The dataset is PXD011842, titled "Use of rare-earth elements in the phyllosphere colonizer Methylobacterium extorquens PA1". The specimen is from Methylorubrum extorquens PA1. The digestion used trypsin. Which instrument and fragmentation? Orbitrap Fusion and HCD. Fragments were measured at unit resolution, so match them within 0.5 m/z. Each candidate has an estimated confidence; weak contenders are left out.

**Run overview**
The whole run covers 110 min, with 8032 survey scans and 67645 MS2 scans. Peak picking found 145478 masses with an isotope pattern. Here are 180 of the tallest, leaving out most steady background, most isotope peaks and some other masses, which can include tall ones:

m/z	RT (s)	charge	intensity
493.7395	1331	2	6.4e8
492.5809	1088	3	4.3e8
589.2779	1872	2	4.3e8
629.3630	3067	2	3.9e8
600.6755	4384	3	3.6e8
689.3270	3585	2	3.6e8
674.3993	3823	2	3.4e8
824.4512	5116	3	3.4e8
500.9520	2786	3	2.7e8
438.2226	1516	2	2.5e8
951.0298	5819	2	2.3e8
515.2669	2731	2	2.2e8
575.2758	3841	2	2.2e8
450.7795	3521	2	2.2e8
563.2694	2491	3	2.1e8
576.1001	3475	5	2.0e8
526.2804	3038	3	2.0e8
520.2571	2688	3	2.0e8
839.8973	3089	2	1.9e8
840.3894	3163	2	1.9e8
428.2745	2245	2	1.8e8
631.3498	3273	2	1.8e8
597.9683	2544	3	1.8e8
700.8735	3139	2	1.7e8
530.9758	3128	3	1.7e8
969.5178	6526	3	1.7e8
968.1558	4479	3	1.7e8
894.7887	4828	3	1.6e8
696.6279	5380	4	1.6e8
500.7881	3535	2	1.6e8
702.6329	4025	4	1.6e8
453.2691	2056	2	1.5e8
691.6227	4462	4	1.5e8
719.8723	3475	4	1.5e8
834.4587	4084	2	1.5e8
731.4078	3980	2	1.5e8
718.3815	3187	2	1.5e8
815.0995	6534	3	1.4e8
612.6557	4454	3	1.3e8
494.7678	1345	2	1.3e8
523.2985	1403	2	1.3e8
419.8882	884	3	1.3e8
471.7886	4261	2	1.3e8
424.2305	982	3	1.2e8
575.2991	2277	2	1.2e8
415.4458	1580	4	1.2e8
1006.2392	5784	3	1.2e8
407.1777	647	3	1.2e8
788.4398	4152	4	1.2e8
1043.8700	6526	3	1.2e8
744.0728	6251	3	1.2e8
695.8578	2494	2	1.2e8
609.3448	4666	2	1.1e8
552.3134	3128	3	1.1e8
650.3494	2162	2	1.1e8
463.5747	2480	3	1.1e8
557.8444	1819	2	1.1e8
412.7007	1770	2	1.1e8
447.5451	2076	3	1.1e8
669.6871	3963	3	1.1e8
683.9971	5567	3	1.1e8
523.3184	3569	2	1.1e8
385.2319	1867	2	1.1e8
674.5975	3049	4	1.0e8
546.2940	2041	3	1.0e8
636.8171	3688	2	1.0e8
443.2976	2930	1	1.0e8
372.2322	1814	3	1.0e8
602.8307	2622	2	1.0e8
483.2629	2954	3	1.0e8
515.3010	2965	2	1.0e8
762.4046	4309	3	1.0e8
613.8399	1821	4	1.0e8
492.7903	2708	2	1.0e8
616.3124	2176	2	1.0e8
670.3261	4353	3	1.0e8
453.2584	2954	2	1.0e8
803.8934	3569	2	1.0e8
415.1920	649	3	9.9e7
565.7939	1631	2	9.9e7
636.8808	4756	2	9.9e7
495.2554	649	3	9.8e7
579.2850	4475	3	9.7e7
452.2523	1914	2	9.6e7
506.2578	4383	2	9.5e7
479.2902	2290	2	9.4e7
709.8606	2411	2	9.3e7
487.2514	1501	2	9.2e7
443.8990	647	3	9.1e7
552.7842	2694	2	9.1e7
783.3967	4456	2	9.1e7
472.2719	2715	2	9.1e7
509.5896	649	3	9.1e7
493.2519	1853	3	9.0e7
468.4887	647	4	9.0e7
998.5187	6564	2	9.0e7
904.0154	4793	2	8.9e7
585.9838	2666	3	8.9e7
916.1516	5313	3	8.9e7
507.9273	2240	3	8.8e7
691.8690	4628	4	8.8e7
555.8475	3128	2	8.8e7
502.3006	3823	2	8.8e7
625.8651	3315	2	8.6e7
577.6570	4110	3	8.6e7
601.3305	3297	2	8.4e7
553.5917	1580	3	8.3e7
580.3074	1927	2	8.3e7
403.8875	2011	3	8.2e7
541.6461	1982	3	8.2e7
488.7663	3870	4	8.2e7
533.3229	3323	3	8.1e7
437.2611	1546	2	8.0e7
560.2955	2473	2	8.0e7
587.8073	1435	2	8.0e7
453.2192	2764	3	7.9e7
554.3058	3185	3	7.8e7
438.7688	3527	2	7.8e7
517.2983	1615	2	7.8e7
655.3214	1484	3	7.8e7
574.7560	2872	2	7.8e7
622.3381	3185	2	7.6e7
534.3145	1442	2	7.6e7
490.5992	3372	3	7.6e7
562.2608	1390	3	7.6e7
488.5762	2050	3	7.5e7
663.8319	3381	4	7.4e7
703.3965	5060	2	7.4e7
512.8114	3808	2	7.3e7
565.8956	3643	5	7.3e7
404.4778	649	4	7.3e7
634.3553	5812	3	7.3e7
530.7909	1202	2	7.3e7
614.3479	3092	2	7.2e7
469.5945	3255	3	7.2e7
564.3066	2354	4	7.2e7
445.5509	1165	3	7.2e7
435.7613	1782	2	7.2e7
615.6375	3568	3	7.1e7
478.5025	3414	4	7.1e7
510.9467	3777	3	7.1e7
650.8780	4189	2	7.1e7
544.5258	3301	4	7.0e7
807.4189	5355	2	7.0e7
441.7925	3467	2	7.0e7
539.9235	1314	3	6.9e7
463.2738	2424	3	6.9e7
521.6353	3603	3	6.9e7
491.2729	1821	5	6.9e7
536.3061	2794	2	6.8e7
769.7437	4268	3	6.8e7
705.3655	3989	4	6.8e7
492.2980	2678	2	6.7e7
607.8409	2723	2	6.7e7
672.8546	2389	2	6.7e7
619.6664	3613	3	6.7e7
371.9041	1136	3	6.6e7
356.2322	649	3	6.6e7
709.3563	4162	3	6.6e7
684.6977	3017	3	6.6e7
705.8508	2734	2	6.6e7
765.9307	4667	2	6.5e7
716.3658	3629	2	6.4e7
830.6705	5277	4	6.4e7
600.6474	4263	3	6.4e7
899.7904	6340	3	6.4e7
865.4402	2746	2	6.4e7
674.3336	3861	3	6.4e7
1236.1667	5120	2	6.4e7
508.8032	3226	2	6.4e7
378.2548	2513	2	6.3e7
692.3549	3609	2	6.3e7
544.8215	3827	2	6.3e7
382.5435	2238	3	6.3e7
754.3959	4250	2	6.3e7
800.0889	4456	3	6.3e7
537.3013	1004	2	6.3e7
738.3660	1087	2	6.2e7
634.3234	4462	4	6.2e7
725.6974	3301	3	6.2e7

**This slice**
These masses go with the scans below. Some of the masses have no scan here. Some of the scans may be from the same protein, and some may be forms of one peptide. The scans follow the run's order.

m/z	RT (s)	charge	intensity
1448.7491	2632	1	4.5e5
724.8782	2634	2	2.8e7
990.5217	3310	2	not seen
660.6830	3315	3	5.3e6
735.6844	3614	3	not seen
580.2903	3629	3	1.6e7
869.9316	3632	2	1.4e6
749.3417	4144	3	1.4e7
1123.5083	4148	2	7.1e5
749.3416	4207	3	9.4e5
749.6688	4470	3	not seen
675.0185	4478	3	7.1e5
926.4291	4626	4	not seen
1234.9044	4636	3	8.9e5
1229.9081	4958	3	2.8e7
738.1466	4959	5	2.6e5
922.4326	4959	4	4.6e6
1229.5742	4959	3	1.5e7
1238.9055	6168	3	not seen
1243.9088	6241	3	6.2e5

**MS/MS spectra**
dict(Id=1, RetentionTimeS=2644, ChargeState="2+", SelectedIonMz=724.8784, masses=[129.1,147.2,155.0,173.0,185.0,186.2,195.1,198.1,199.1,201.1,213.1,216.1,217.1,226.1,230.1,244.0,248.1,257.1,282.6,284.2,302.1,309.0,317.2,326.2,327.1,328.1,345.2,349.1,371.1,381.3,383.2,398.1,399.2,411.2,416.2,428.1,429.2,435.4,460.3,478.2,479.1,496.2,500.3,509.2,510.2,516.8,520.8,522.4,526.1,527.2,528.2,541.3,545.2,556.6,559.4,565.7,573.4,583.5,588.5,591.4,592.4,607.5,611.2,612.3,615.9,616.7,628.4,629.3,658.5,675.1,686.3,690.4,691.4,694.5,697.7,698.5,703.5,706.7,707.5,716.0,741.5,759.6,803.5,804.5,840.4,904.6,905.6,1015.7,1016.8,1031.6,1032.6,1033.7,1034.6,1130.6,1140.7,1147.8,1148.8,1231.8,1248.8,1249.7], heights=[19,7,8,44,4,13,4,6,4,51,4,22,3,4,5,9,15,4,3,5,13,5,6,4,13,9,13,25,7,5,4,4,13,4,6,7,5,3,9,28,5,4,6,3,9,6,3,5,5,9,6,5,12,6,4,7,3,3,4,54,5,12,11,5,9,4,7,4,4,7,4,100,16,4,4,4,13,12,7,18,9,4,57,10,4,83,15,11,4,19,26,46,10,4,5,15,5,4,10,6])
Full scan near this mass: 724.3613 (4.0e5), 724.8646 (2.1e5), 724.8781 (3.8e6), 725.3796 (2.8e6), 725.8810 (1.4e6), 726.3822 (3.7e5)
What each peak is: [(147.2, "y1 +K"), (248.1, "y2 +T"), (349.1, "y3 +T"), (478.2, "y4 +E"), (591.4, "y5 +L"), (690.4, "y6 +V"), (803.5, "y7 +I"), (904.6, "y8 +T"), (1033.7, "y9 +E"), (1147.8, "y10 +N"), (1248.8, "y11 +T"), (201.1, "b2 +AE"), (302.1, "b3 +T"), (416.2, "b4 +N"), (545.2, "b5 +E"), (129.1, "y1-H2O"), (230.1, "y2-H2O"), (460.3, "y4-H2O"), (573.4, "y5-H2O"), (1130.6, "y10-NH3"), (615.9, "y11-H2O(2+)"), (284.2, "b3-H2O"), (398.1, "b4-H2O"), (399.2, "b4-NH3"), (527.2, "b5-H2O"), (628.4, "b6-H2O"), (741.5, "b7-H2O"), (840.4, "b8-H2O"), (173.0, "a2"), (716.0, "p-H2O(2+)"), (479.1, "y4+i"), (592.4, "y5+i"), (691.4, "y6+i"), (804.5, "y7+i"), (905.6, "y8+i"), (1034.6, "y9+i"), (1148.8, "y10+i"), (1249.7, "y11+i")]
Shortlist:
- AETNETIVLETTK - 99%

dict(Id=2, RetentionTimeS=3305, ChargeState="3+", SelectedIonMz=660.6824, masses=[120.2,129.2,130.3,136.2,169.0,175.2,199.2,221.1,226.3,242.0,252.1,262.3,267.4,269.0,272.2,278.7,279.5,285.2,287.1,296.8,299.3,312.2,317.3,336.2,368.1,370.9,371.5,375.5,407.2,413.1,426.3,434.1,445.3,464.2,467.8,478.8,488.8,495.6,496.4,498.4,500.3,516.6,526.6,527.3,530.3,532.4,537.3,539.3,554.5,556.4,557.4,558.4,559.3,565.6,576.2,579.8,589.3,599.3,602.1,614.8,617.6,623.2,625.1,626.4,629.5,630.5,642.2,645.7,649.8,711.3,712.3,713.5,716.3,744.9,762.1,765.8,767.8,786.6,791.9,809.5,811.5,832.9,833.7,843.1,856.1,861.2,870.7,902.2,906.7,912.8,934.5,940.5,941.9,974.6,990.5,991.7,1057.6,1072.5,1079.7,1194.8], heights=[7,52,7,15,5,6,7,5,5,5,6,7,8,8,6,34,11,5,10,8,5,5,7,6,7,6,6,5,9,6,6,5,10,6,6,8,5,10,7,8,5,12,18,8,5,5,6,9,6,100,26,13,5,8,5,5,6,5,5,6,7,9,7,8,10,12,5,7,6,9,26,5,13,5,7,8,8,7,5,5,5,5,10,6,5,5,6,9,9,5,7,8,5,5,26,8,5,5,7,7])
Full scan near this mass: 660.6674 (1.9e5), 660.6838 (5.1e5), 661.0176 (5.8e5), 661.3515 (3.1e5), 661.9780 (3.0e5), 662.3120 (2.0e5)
What each peak is: [(175.2, "y1 +R"), (312.2, "y2 +H"), (556.4, "y4 +PF"), (278.7, "y4(2+)"), (623.2, "y16(3+)"), (786.6, "b7"), (630.5, "a6"), (495.6, "y8(2+) or b9(2+)"), (539.3, "b5-H2O or y4-NH3"), (712.3, "y6 or y12(2+)"), (990.5, "y8 or b9"), (120.2, "imm(F)"), (136.2, "imm(Y)")]
Shortlist:
- IKTLTTQGFYDGVPFHR - 99%

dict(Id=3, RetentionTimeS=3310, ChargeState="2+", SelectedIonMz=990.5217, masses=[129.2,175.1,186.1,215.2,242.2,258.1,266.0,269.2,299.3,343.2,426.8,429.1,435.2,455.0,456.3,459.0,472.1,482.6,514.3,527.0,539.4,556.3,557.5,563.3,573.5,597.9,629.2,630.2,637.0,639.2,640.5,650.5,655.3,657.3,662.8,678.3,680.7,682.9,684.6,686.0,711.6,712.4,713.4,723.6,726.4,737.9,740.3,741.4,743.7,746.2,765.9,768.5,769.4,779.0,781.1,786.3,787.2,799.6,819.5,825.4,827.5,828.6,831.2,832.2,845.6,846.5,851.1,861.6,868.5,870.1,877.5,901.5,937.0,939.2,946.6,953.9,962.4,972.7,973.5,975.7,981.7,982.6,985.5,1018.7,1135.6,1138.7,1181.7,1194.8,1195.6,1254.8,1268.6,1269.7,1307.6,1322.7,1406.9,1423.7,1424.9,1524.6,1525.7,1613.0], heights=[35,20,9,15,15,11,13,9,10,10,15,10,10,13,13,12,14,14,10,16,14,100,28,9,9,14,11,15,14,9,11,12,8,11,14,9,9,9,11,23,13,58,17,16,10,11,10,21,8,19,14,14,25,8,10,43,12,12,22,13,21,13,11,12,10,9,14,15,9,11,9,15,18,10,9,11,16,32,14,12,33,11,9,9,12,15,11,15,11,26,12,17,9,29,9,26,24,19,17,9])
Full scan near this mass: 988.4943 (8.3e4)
The same neutral mass as scan 2, at another charge and at about the same time. The peaks in common include scan 2's b7, y1 and y4.
What each peak is: [(175.1, "y1 +R"), (556.3, "y4 +PFH"), (655.3, "y5 +V"), (712.4, "y6 +G"), (827.5, "y7 +D"), (597.9, "y10(2+) +GFY"), (1322.7, "y11 +Q"), (1423.7, "y12 +T"), (1524.6, "y13 +T"), (819.5, "y14(2+) +L"), (870.1, "y15(2+) +T"), (242.2, "b2 +IK"), (343.2, "b3 +T"), (456.3, "b4 +L"), (557.5, "b5 +T"), (786.3, "b7 +TQ"), (640.5, "b6-H2O"), (768.5, "b7-H2O"), (769.4, "b7-NH3"), (972.7, "b9-H2O"), (1135.6, "b10-H2O"), (1307.6, "b12-H2O"), (1406.9, "b13-H2O"), (539.4, "y4-NH3 or b5-H2O"), (981.7, "p-H2O(2+)"), (713.4, "y6+i"), (787.2, "b7+i"), (828.6, "y7+i"), (1424.9, "y12+i"), (1525.7, "y13+i")]
Shortlist:
- IKTLTTQGFYDGVPFHR - 99%

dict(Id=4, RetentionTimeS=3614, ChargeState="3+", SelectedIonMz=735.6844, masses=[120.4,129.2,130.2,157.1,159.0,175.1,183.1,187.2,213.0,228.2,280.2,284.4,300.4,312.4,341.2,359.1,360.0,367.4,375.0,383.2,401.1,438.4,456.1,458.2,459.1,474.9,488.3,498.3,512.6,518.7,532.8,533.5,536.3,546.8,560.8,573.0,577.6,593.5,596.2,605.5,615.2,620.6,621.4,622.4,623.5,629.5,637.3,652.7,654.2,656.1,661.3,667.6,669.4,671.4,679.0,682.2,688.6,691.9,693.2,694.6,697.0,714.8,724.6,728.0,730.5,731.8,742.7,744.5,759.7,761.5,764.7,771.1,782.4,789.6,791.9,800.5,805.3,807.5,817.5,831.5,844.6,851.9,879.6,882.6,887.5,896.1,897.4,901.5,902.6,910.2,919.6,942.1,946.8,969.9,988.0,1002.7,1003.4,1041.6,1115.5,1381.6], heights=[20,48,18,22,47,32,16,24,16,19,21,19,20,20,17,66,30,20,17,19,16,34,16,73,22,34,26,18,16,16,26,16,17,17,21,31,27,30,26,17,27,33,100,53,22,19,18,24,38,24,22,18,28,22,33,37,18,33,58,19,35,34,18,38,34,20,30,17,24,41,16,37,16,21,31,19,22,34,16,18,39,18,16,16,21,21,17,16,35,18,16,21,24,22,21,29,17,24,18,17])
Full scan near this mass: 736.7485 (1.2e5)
What each peak is: [(175.1, "y1 +R"), (359.1, "y3 +PS"), (458.2, "y4 +V"), (621.4, "y5 +Y"), (807.5, "y6 +W"), (518.7, "y8(2+) +DN"), (887.5, "y15(2+)"), (882.6, "b8"), (157.1, "y1-H2O"), (341.2, "y3-H2O"), (159.0, "imm(W)"), (459.1, "y4+i"), (622.4, "y5+i")]
Shortlist:
- LTC[Carbamidomethyl]GTHVLSEADNWYVPSR - 90%

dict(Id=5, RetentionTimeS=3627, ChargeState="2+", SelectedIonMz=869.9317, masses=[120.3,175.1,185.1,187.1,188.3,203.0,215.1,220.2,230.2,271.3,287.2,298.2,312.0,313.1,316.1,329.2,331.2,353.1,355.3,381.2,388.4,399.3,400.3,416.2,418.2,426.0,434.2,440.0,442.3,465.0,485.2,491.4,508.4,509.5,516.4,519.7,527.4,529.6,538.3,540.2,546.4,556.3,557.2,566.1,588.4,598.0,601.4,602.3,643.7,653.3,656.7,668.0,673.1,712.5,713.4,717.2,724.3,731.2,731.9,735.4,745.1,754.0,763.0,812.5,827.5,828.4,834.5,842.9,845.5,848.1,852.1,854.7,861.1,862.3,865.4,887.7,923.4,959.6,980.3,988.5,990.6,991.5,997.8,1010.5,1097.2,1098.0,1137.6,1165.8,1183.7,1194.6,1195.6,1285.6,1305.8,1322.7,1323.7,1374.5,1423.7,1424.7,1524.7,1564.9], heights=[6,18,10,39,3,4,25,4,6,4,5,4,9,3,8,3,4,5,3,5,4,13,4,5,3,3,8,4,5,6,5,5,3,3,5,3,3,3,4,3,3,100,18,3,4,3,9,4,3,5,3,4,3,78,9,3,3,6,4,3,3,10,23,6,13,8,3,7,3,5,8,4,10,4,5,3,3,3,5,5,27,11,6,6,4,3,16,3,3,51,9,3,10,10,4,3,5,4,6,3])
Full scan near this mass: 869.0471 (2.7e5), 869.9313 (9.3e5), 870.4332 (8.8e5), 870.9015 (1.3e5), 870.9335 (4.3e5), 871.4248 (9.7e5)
Against scan 2, this peptide measures about 241.18 Da lighter. Shared peaks include scan 2's y1, y2 and y4.
What each peak is: [(175.1, "y1 +R"), (312.0, "y2 +H"), (556.3, "y4 +PF"), (827.5, "y7 +DGV"), (990.6, "y8 +Y"), (1137.6, "y9 +F"), (1194.6, "y10 +G"), (1322.7, "y11 +Q"), (1423.7, "y12 +T"), (1524.7, "y13 +T"), (763.0, "y13(2+)"), (215.1, "b2 +TL"), (1183.7, "b11"), (1564.9, "b14 +PFH"), (442.3, "y3-NH3"), (538.3, "y4-H2O"), (754.0, "y13-H2O(2+)"), (298.2, "b3-H2O"), (399.3, "b4-H2O"), (527.4, "b5-H2O"), (1010.5, "b9-NH3"), (187.1, "a2"), (712.5, "y6 or y12(2+)"), (861.1, "p-H2O(2+)"), (557.2, "y4+i"), (828.4, "y7+i"), (991.5, "y8+i"), (1195.6, "y10+i"), (1323.7, "y11+i"), (1424.7, "y12+i")]
Shortlist:
- TLTTQGFYDGVPFHR - 99%

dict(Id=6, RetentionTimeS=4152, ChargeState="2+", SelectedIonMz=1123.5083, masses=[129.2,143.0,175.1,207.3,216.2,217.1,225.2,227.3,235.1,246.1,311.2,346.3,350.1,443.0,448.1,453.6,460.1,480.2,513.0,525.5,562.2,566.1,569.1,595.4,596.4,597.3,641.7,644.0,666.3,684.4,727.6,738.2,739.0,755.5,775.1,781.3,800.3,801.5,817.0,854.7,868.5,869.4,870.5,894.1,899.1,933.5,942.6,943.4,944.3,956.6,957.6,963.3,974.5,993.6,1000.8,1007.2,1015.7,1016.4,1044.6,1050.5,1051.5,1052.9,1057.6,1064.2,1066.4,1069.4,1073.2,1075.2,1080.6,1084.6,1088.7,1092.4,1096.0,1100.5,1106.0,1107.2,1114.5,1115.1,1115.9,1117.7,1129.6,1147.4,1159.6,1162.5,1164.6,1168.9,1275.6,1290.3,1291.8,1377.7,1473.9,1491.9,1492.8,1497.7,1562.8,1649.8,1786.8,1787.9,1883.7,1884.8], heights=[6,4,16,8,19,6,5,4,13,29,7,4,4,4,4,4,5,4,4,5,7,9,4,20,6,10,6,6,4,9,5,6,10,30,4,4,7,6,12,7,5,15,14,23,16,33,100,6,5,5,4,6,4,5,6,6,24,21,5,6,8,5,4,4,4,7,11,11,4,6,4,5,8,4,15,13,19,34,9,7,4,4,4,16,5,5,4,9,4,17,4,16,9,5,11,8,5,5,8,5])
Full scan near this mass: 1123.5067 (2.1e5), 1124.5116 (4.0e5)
What each peak is: [(175.1, "y1 +R"), (246.1, "y2 +A"), (595.4, "y5 +FSD"), (868.5, "y7 +IC[Carbamidomethyl]"), (1015.7, "y8 +F"), (1162.5, "y9 +F"), (1377.7, "y11 +SQ"), (1562.8, "y13 +AN"), (1649.8, "y14 +S"), (1786.8, "y15 +H"), (894.1, "y15(2+)"), (1883.7, "y16 +P"), (942.6, "y16(2+)"), (1073.2, "y18(2+) +NF"), (216.2, "b2 +TN"), (460.1, "b4 +FP"), (597.3, "b5 +H"), (684.4, "b6 +S"), (869.4, "b8 +AN"), (956.6, "b9 +S"), (1084.6, "b10 +Q"), (933.5, "y16-H2O(2+)"), (346.3, "b3-NH3"), (666.3, "b6-H2O"), (755.5, "b7 or y6"), (1491.9, "b13 or y12"), (1114.5, "p-H2O(2+)"), (596.4, "y5+i"), (957.6, "b9+i"), (1787.9, "y15+i"), (1884.8, "y16+i")]
Shortlist:
- TNFPHSANSQFFIC[Carbamidomethyl]FSDAR - 99%

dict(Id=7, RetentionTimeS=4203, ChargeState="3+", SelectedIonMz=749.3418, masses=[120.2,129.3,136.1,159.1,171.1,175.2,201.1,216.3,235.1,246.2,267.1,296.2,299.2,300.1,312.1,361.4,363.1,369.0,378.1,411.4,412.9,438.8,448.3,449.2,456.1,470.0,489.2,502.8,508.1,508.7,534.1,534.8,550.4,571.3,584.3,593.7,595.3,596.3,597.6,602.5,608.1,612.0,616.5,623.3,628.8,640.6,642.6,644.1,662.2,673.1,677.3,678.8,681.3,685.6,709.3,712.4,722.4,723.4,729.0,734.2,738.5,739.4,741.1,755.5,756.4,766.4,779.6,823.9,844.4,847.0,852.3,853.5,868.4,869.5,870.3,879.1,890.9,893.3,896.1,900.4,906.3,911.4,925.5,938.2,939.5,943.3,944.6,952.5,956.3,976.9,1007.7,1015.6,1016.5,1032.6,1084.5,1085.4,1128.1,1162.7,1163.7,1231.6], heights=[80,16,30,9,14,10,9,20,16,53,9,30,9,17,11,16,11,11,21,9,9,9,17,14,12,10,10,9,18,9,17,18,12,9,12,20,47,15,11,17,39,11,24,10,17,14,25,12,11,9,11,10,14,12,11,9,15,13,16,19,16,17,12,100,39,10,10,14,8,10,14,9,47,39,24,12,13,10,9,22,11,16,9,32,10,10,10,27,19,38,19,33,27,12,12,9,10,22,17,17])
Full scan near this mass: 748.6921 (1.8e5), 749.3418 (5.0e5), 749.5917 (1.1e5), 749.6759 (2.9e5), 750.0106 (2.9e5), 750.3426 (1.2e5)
Same neutral mass as scan 6, at another charge. The peaks in common include scan 6's b2, y1, y2, y5, y7, y8 and y9.
What each peak is: [(175.2, "y1 +R"), (246.2, "y2 +A"), (361.4, "y3 +D"), (448.3, "y4 +S"), (595.3, "y5 +F"), (868.4, "y7 +IC[Carbamidomethyl]"), (1015.6, "y8 +F"), (1162.7, "y9 +F"), (216.3, "b2 +TN"), (1231.6, "b11"), (616.5, "b11(2+)"), (755.5, "y6 or b7"), (120.2, "imm(F)"), (596.3, "y5+i"), (1016.5, "y8+i"), (1163.7, "y9+i")]
Shortlist:
- TNFPHSANSQFFIC[Carbamidomethyl]FSDAR - 99%

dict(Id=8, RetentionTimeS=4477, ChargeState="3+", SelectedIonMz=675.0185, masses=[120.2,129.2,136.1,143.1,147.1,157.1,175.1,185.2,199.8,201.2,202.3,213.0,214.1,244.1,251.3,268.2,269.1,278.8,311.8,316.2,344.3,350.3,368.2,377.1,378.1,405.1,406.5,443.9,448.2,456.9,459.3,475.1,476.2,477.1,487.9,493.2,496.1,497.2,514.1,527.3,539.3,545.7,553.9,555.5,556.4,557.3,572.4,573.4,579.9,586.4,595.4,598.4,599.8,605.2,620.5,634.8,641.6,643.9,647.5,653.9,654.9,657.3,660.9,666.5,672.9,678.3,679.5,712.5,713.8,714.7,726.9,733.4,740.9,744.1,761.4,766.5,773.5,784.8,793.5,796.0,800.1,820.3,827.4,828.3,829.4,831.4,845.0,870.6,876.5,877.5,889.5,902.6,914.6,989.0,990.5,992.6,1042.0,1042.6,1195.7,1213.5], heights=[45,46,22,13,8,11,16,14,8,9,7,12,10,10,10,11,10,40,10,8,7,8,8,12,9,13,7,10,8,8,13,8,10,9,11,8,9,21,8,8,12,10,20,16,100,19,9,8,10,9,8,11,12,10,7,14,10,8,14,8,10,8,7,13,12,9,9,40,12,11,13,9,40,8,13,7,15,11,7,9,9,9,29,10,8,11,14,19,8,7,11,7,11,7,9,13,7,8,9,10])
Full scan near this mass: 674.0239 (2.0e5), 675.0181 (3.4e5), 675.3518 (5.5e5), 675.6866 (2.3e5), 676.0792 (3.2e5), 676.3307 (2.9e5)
What each peak is: -
Shortlist: unidentified

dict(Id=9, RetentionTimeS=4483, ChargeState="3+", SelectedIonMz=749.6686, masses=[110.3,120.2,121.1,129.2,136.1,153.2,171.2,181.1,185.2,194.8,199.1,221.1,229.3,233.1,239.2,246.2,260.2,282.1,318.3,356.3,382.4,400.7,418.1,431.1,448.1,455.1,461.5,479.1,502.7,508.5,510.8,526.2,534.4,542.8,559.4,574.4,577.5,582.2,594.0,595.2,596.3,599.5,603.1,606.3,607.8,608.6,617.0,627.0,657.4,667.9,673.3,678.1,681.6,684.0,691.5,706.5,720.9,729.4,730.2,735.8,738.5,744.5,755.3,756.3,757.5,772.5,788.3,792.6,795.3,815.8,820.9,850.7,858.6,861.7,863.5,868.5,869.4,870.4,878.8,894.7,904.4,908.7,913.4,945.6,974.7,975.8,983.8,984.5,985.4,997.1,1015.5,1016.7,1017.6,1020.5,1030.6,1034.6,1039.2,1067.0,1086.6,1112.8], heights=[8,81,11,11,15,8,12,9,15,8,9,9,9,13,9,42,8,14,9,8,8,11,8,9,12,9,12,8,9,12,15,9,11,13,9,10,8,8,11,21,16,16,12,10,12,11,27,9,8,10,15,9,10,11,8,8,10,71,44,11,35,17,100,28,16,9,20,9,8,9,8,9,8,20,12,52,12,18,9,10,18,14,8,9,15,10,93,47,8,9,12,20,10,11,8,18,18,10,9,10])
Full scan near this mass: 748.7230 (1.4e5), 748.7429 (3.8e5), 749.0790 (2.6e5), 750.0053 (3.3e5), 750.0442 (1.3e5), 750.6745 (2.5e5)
Relative to scan 7, this peptide measures about 0.98 Da heavier. The peaks in common include that scan's b11(2+), y2, y4, y5, y7 and y8.
What each peak is: [(246.2, "y2 +AR"), (448.1, "y4 +SD"), (595.2, "y5 +F"), (755.3, "y6 +C[Carbamidomethyl]"), (868.5, "y7 +I"), (1015.5, "y8 +F"), (870.4, "b8"), (479.1, "b9(2+) +S"), (617.0, "b11(2+) +QF"), (199.1, "b2-H2O"), (120.2, "imm(F)"), (869.4, "y7+i")]
Shortlist:
- TN[Deamidated]FPHSANSQFFIC[Carbamidomethyl]FSDAR - 70%
- TNFPHSAN[Deamidated]SQFFIC[Carbamidomethyl]FSDAR - 15%
Too few site-determining ions to place the modification firmly.

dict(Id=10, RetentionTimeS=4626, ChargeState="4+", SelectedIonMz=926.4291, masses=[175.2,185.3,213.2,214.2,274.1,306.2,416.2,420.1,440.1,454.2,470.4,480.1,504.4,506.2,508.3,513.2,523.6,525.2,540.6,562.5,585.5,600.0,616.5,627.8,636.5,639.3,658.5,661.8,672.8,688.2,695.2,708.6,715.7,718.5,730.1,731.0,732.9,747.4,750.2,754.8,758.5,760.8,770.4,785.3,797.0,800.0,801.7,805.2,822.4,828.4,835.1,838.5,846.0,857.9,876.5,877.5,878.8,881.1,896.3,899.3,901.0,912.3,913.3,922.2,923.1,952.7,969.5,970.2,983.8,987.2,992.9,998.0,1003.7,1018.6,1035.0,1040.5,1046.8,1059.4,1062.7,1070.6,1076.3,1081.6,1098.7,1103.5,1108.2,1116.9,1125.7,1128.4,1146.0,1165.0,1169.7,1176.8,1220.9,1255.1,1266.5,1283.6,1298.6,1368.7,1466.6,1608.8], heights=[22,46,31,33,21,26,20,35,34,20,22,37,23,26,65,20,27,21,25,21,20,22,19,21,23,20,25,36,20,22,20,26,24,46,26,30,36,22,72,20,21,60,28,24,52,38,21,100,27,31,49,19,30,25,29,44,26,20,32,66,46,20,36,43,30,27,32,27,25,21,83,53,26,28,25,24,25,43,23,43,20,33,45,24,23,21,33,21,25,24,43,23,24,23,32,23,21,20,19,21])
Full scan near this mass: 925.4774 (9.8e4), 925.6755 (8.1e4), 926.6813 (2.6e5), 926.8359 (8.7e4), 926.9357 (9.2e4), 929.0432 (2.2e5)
What each peak is: [(175.2, "y1 +R"), (274.1, "y2 +V"), (508.3, "y4 +PH"), (708.6, "y6 +AE"), (822.4, "y7 +N"), (969.5, "y8 +F"), (1169.7, "y10 +AE"), (585.5, "y10(2+)"), (1283.6, "y11 +N"), (1608.8, "y14 +PDL"), (805.2, "y14(2+)"), (998.0, "y18(2+)"), (732.9, "y21(3+) +GSG"), (213.2, "b2 +VI"), (750.2, "b7"), (1018.6, "b10-H2O"), (185.3, "a2"), (1098.7, "y21(2+) or y9"), (922.2, "p-H2O(4+)")]
Shortlist:
- VIDGFM[Oxidation]AQTGDPTGTGSGGSELPDLNAEFNAEPHVR - 99%

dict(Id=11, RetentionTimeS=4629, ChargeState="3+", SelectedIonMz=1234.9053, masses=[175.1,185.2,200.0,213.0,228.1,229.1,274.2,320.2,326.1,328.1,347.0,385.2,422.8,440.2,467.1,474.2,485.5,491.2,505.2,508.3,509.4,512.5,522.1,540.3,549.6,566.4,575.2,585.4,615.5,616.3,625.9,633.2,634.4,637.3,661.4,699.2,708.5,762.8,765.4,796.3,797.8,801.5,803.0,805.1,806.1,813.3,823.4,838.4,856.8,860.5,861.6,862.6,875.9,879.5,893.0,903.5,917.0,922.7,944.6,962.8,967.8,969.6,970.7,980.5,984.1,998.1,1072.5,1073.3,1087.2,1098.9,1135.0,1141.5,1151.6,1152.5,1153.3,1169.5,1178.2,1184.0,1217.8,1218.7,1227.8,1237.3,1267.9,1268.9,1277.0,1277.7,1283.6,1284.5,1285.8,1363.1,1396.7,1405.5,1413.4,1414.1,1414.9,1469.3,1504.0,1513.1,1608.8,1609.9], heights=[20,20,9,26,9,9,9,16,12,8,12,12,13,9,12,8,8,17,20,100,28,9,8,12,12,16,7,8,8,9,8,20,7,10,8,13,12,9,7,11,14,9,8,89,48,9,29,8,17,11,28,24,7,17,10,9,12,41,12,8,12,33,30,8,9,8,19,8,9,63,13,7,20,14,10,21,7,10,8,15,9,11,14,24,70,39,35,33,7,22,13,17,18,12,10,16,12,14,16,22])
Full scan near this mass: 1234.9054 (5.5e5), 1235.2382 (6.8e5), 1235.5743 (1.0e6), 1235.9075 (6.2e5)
Same neutral mass as scan 10, in a different charge state and at about the same time. The peaks in common include that scan's y6, y8, y10, y10(2+), y11, y14, y14(2+) and y18(2+).
What each peak is: [(175.1, "y1 +R"), (274.2, "y2 +V"), (508.3, "y4 +PH"), (637.3, "y5 +E"), (708.5, "y6 +A"), (969.6, "y8 +FN"), (485.5, "y8(2+)"), (1169.5, "y10 +AE"), (585.4, "y10(2+)"), (1283.6, "y11 +N"), (1396.7, "y12 +L"), (1608.8, "y14 +PD"), (805.1, "y14(2+)"), (998.1, "y18(2+)"), (1098.9, "y21(2+) +GSG"), (1277.0, "y25(2+)"), (1363.1, "y27(2+) +GD"), (1413.4, "y28(2+) +T"), (1513.1, "y30(2+) +AQ"), (213.0, "b2 +VI"), (328.1, "b3 +D"), (385.2, "b4 +G"), (661.4, "b6-H2O"), (860.5, "b8-H2O"), (185.2, "a2"), (1151.6, "b11 or y10-H2O"), (1267.9, "b26(2+) or y25-H2O(2+)"), (509.4, "y4+i"), (1284.5, "y11+i")]
Shortlist:
- VIDGFM[Oxidation]AQTGDPTGTGSGGSELPDLNAEFNAEPHVR - 99%

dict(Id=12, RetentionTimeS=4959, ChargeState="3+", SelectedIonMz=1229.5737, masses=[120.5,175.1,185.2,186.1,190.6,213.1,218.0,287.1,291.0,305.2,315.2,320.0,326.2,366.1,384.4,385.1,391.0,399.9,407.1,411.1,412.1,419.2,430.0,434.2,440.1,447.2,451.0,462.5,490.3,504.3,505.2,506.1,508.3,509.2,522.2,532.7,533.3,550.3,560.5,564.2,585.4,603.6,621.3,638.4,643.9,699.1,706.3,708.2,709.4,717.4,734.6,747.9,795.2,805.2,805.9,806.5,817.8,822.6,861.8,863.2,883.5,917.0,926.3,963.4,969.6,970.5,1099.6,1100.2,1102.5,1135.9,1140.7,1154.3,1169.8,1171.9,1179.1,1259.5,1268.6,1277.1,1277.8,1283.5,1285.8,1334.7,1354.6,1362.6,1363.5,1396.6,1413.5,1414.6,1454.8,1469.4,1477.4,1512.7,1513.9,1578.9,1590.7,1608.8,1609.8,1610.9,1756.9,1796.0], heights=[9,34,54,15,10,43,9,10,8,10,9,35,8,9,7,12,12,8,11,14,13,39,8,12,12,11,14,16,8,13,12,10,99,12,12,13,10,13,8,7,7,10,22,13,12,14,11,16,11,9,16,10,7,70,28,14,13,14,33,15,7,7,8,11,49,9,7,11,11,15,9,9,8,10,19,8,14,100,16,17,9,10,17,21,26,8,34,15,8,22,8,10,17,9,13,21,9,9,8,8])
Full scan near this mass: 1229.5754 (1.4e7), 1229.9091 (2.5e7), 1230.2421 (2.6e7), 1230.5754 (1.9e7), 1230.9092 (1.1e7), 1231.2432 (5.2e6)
Against scan 10, this peptide measures about 15.99 Da lighter. Recurring here: scan 10's y4, y7, y8, y10, y10(2+), y11, y14 and y14(2+).
What each peak is: [(175.1, "y1 +R"), (411.1, "y3 +HV"), (508.3, "y4 +P"), (822.6, "y7 +NAE"), (969.6, "y8 +F"), (1169.8, "y10 +AE"), (585.4, "y10(2+)"), (1283.5, "y11 +N"), (1396.6, "y12 +L"), (699.1, "y12(2+)"), (1608.8, "y14 +PD"), (805.2, "y14(2+)"), (861.8, "y15(2+) +L"), (1277.1, "y25(2+)"), (1413.5, "y28(2+) +TGD"), (1477.4, "y29(2+) +Q"), (1512.7, "y30(2+) +A"), (213.1, "b2 +VI"), (385.1, "b4 +DG"), (963.4, "b9"), (1259.5, "b26(2+)"), (1756.9, "b35(2+)"), (490.3, "y4-H2O"), (917.0, "y16-H2O(2+)"), (185.2, "a2"), (504.3, "a5"), (706.3, "a7"), (1362.6, "y27(2+) or a14"), (1590.7, "y14-H2O or b32(2+)"), (509.2, "y4+i"), (970.5, "y8+i"), (1609.8, "y14+i")]
Shortlist:
- VIDGFMAQTGDPTGTGSGGSELPDLNAEFNAEPHVR - 99%

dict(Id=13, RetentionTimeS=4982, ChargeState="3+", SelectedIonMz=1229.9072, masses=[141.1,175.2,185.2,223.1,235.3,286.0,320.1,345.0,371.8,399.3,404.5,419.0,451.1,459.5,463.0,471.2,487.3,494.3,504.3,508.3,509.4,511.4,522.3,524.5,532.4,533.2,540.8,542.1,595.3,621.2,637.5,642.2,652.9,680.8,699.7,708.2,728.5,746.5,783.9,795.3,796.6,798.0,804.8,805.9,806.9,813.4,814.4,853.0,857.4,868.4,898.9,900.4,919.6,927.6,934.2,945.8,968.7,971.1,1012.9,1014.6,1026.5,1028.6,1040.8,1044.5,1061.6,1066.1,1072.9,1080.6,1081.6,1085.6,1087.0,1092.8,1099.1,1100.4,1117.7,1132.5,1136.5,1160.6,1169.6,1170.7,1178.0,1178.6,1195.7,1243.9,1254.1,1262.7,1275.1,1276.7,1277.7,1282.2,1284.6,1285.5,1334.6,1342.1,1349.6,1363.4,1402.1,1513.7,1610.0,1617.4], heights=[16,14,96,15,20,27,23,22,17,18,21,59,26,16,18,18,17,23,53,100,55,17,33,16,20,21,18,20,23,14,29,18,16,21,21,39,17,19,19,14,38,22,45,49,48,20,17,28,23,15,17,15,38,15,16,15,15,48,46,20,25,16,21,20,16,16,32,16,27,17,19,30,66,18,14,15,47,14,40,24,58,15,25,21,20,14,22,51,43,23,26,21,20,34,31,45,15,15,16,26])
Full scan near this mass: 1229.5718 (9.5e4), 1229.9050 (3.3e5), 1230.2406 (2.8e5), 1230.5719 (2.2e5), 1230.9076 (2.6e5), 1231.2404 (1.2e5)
Against scan 12, the neutral mass is about 1.00 Da heavier. Shared peaks include that scan's y1, y4 and y10.
What each peak is: [(175.2, "y1 +R"), (508.3, "y4 +PHV"), (637.5, "y5 +E"), (708.2, "y6 +A"), (1169.6, "y10"), (1284.6, "y11 +N[Deamidated]"), (1099.1, "y21(2+)"), (1178.0, "y23(2+) +GT"), (1334.6, "y26(2+) +DPT"), (1363.4, "y27(2+) +G"), (1513.7, "y30(2+) +AQT"), (532.4, "b5"), (1081.6, "y9-NH3"), (185.2, "a2"), (1170.7, "y10+i"), (1285.5, "y11+i")]
Shortlist:
- VIDGFMAQTGDPTGTGSGGSELPDLN[Deamidated]AEFNAEPHVR - 65%
- VIDGFMAQTGDPTGTGSGGSELPDLNAEFNAEPHVR selected as M+1 - 15%
- VIDGFMAQTGDPTGTGSGGSELPDLNAEFN[Deamidated]AEPHVR - 5%

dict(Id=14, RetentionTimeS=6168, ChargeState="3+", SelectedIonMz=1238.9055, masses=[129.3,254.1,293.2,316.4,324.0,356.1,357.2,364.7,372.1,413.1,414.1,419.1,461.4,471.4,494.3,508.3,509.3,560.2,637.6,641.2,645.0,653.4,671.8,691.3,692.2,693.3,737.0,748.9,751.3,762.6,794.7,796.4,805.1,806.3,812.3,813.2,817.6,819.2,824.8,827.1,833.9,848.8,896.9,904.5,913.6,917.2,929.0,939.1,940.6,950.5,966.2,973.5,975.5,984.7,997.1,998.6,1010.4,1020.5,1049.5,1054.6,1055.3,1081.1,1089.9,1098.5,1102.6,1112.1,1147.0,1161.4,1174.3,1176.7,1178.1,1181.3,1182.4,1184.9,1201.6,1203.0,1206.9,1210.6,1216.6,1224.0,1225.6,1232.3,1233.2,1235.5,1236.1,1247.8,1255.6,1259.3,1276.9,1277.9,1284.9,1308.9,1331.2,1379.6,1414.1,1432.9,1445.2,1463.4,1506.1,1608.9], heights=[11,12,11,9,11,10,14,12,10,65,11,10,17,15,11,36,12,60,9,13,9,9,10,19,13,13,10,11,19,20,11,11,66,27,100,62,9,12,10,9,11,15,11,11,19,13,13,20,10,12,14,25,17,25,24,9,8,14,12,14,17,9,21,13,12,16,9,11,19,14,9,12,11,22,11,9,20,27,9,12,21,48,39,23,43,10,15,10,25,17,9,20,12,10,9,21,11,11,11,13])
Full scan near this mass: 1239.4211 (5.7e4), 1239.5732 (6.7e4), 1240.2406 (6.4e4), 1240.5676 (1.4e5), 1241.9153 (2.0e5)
What each peak is: [(508.3, "y4"), (1608.9, "y14"), (805.1, "y14(2+)"), (1276.9, "y25(2+)"), (356.1, "b3 +[Formyl]-VID"), (413.1, "b4 +G"), (560.2, "b5 +F"), (691.3, "b6 +M"), (1102.6, "b23(2+)"), (1216.6, "b25(2+) +DL"), (973.5, "b9-H2O"), (1098.5, "y9 or y21(2+)"), (414.1, "b4+i"), (509.3, "y4+i")]
Shortlist:
- [Formyl]-VIDGFMAQTGDPTGTGSGGSELPDLNAEFNAEPHVR - 40%

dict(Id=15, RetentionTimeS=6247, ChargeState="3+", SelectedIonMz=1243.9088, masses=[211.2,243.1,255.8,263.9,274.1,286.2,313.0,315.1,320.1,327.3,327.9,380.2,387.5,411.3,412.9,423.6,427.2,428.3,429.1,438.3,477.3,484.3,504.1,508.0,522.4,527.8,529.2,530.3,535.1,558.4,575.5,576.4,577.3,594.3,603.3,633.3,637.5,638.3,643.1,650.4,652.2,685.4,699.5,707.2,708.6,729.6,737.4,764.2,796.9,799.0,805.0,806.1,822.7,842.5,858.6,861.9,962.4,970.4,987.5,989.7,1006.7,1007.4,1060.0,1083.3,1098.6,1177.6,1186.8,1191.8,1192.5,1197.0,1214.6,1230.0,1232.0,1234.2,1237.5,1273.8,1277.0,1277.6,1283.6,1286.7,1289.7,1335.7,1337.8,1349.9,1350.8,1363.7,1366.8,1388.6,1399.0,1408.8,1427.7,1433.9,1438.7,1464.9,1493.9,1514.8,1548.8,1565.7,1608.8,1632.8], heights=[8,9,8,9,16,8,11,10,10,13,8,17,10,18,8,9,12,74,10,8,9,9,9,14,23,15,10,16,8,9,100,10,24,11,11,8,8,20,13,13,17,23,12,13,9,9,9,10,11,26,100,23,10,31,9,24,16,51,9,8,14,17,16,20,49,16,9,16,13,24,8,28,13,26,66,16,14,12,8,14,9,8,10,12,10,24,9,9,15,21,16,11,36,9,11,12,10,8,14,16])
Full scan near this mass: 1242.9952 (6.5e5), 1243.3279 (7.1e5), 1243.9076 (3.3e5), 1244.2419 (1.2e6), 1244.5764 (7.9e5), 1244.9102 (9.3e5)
What each peak is: [(274.1, "y2 +VR"), (411.3, "y3 +H"), (637.5, "y5 +EP"), (708.6, "y6 +A"), (822.7, "y7 +N"), (1098.6, "y9 +EF"), (1283.6, "y11 +NA"), (1608.8, "y14 +PDL"), (805.0, "y14(2+)"), (1177.6, "y23(2+)"), (1277.0, "y25(2+) +PT"), (428.3, "b4"), (575.5, "b5 +F"), (1006.7, "b9"), (1433.9, "b14"), (633.3, "y11-H2O(2+)"), (576.4, "b5+i")]
Shortlist:
- [Carbamyl]-VIDGFMAQTGDPTGTGSGGSELPDLNAEFNAEPHVR - 40%

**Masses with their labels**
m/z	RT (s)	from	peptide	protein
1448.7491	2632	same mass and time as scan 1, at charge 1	AETNETIVLETTK	ppiB
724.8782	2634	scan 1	AETNETIVLETTK	ppiB
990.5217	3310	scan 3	IKTLTTQGFYDGVPFHR	ppiB
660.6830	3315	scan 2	IKTLTTQGFYDGVPFHR	ppiB
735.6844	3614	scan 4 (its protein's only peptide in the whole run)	LTC[Carbamidomethyl]GTHVLSEADNWYVPSR	Uncharacterized protein (A0AAX3WMS1) (rests on one peptide)
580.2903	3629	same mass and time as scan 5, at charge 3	TLTTQGFYDGVPFHR	ppiB
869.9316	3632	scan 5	TLTTQGFYDGVPFHR	ppiB
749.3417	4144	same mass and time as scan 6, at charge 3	TNFPHSANSQFFIC[Carbamidomethyl]FSDAR	ppiB
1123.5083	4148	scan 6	TNFPHSANSQFFIC[Carbamidomethyl]FSDAR	ppiB
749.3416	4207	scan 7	TNFPHSANSQFFIC[Carbamidomethyl]FSDAR	ppiB
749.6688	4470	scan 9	TN[Deamidated]FPHSANSQFFIC[Carbamidomethyl]FSDAR (site uncertain)	ppiB
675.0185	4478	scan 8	unlabelled	-
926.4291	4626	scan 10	VIDGFM[Oxidation]AQTGDPTGTGSGGSELPDLNAEFNAEPHVR	ppiB
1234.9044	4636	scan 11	VIDGFM[Oxidation]AQTGDPTGTGSGGSELPDLNAEFNAEPHVR	ppiB
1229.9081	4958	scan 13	VIDGFMAQTGDPTGTGSGGSELPDLN[Deamidated]AEFNAEPHVR (modification uncertain)	ppiB
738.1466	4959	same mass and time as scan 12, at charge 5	VIDGFMAQTGDPTGTGSGGSELPDLNAEFNAEPHVR	ppiB
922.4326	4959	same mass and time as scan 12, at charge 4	VIDGFMAQTGDPTGTGSGGSELPDLNAEFNAEPHVR	ppiB
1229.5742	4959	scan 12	VIDGFMAQTGDPTGTGSGGSELPDLNAEFNAEPHVR	ppiB
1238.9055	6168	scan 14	[Formyl]-VIDGFMAQTGDPTGTGSGGSELPDLNAEFNAEPHVR (only a guess)	ppiB, if the peptide is right
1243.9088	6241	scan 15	[Carbamyl]-VIDGFMAQTGDPTGTGSGGSELPDLNAEFNAEPHVR (only a guess)	ppiB, if the peptide is right

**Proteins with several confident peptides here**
- Scans 1, 2, 3, 5, 6, 7, 9, 10, 11, 12 and 13: 5 peptides of Peptidyl-prolyl cis-trans isomerase (ppiB, A0A1S1P3R2, Methylorubrum extorquens). These scans cover residues 2-14, 33-85 and 93-111 of its 153 residues. Scans 14 and 15 may belong here too.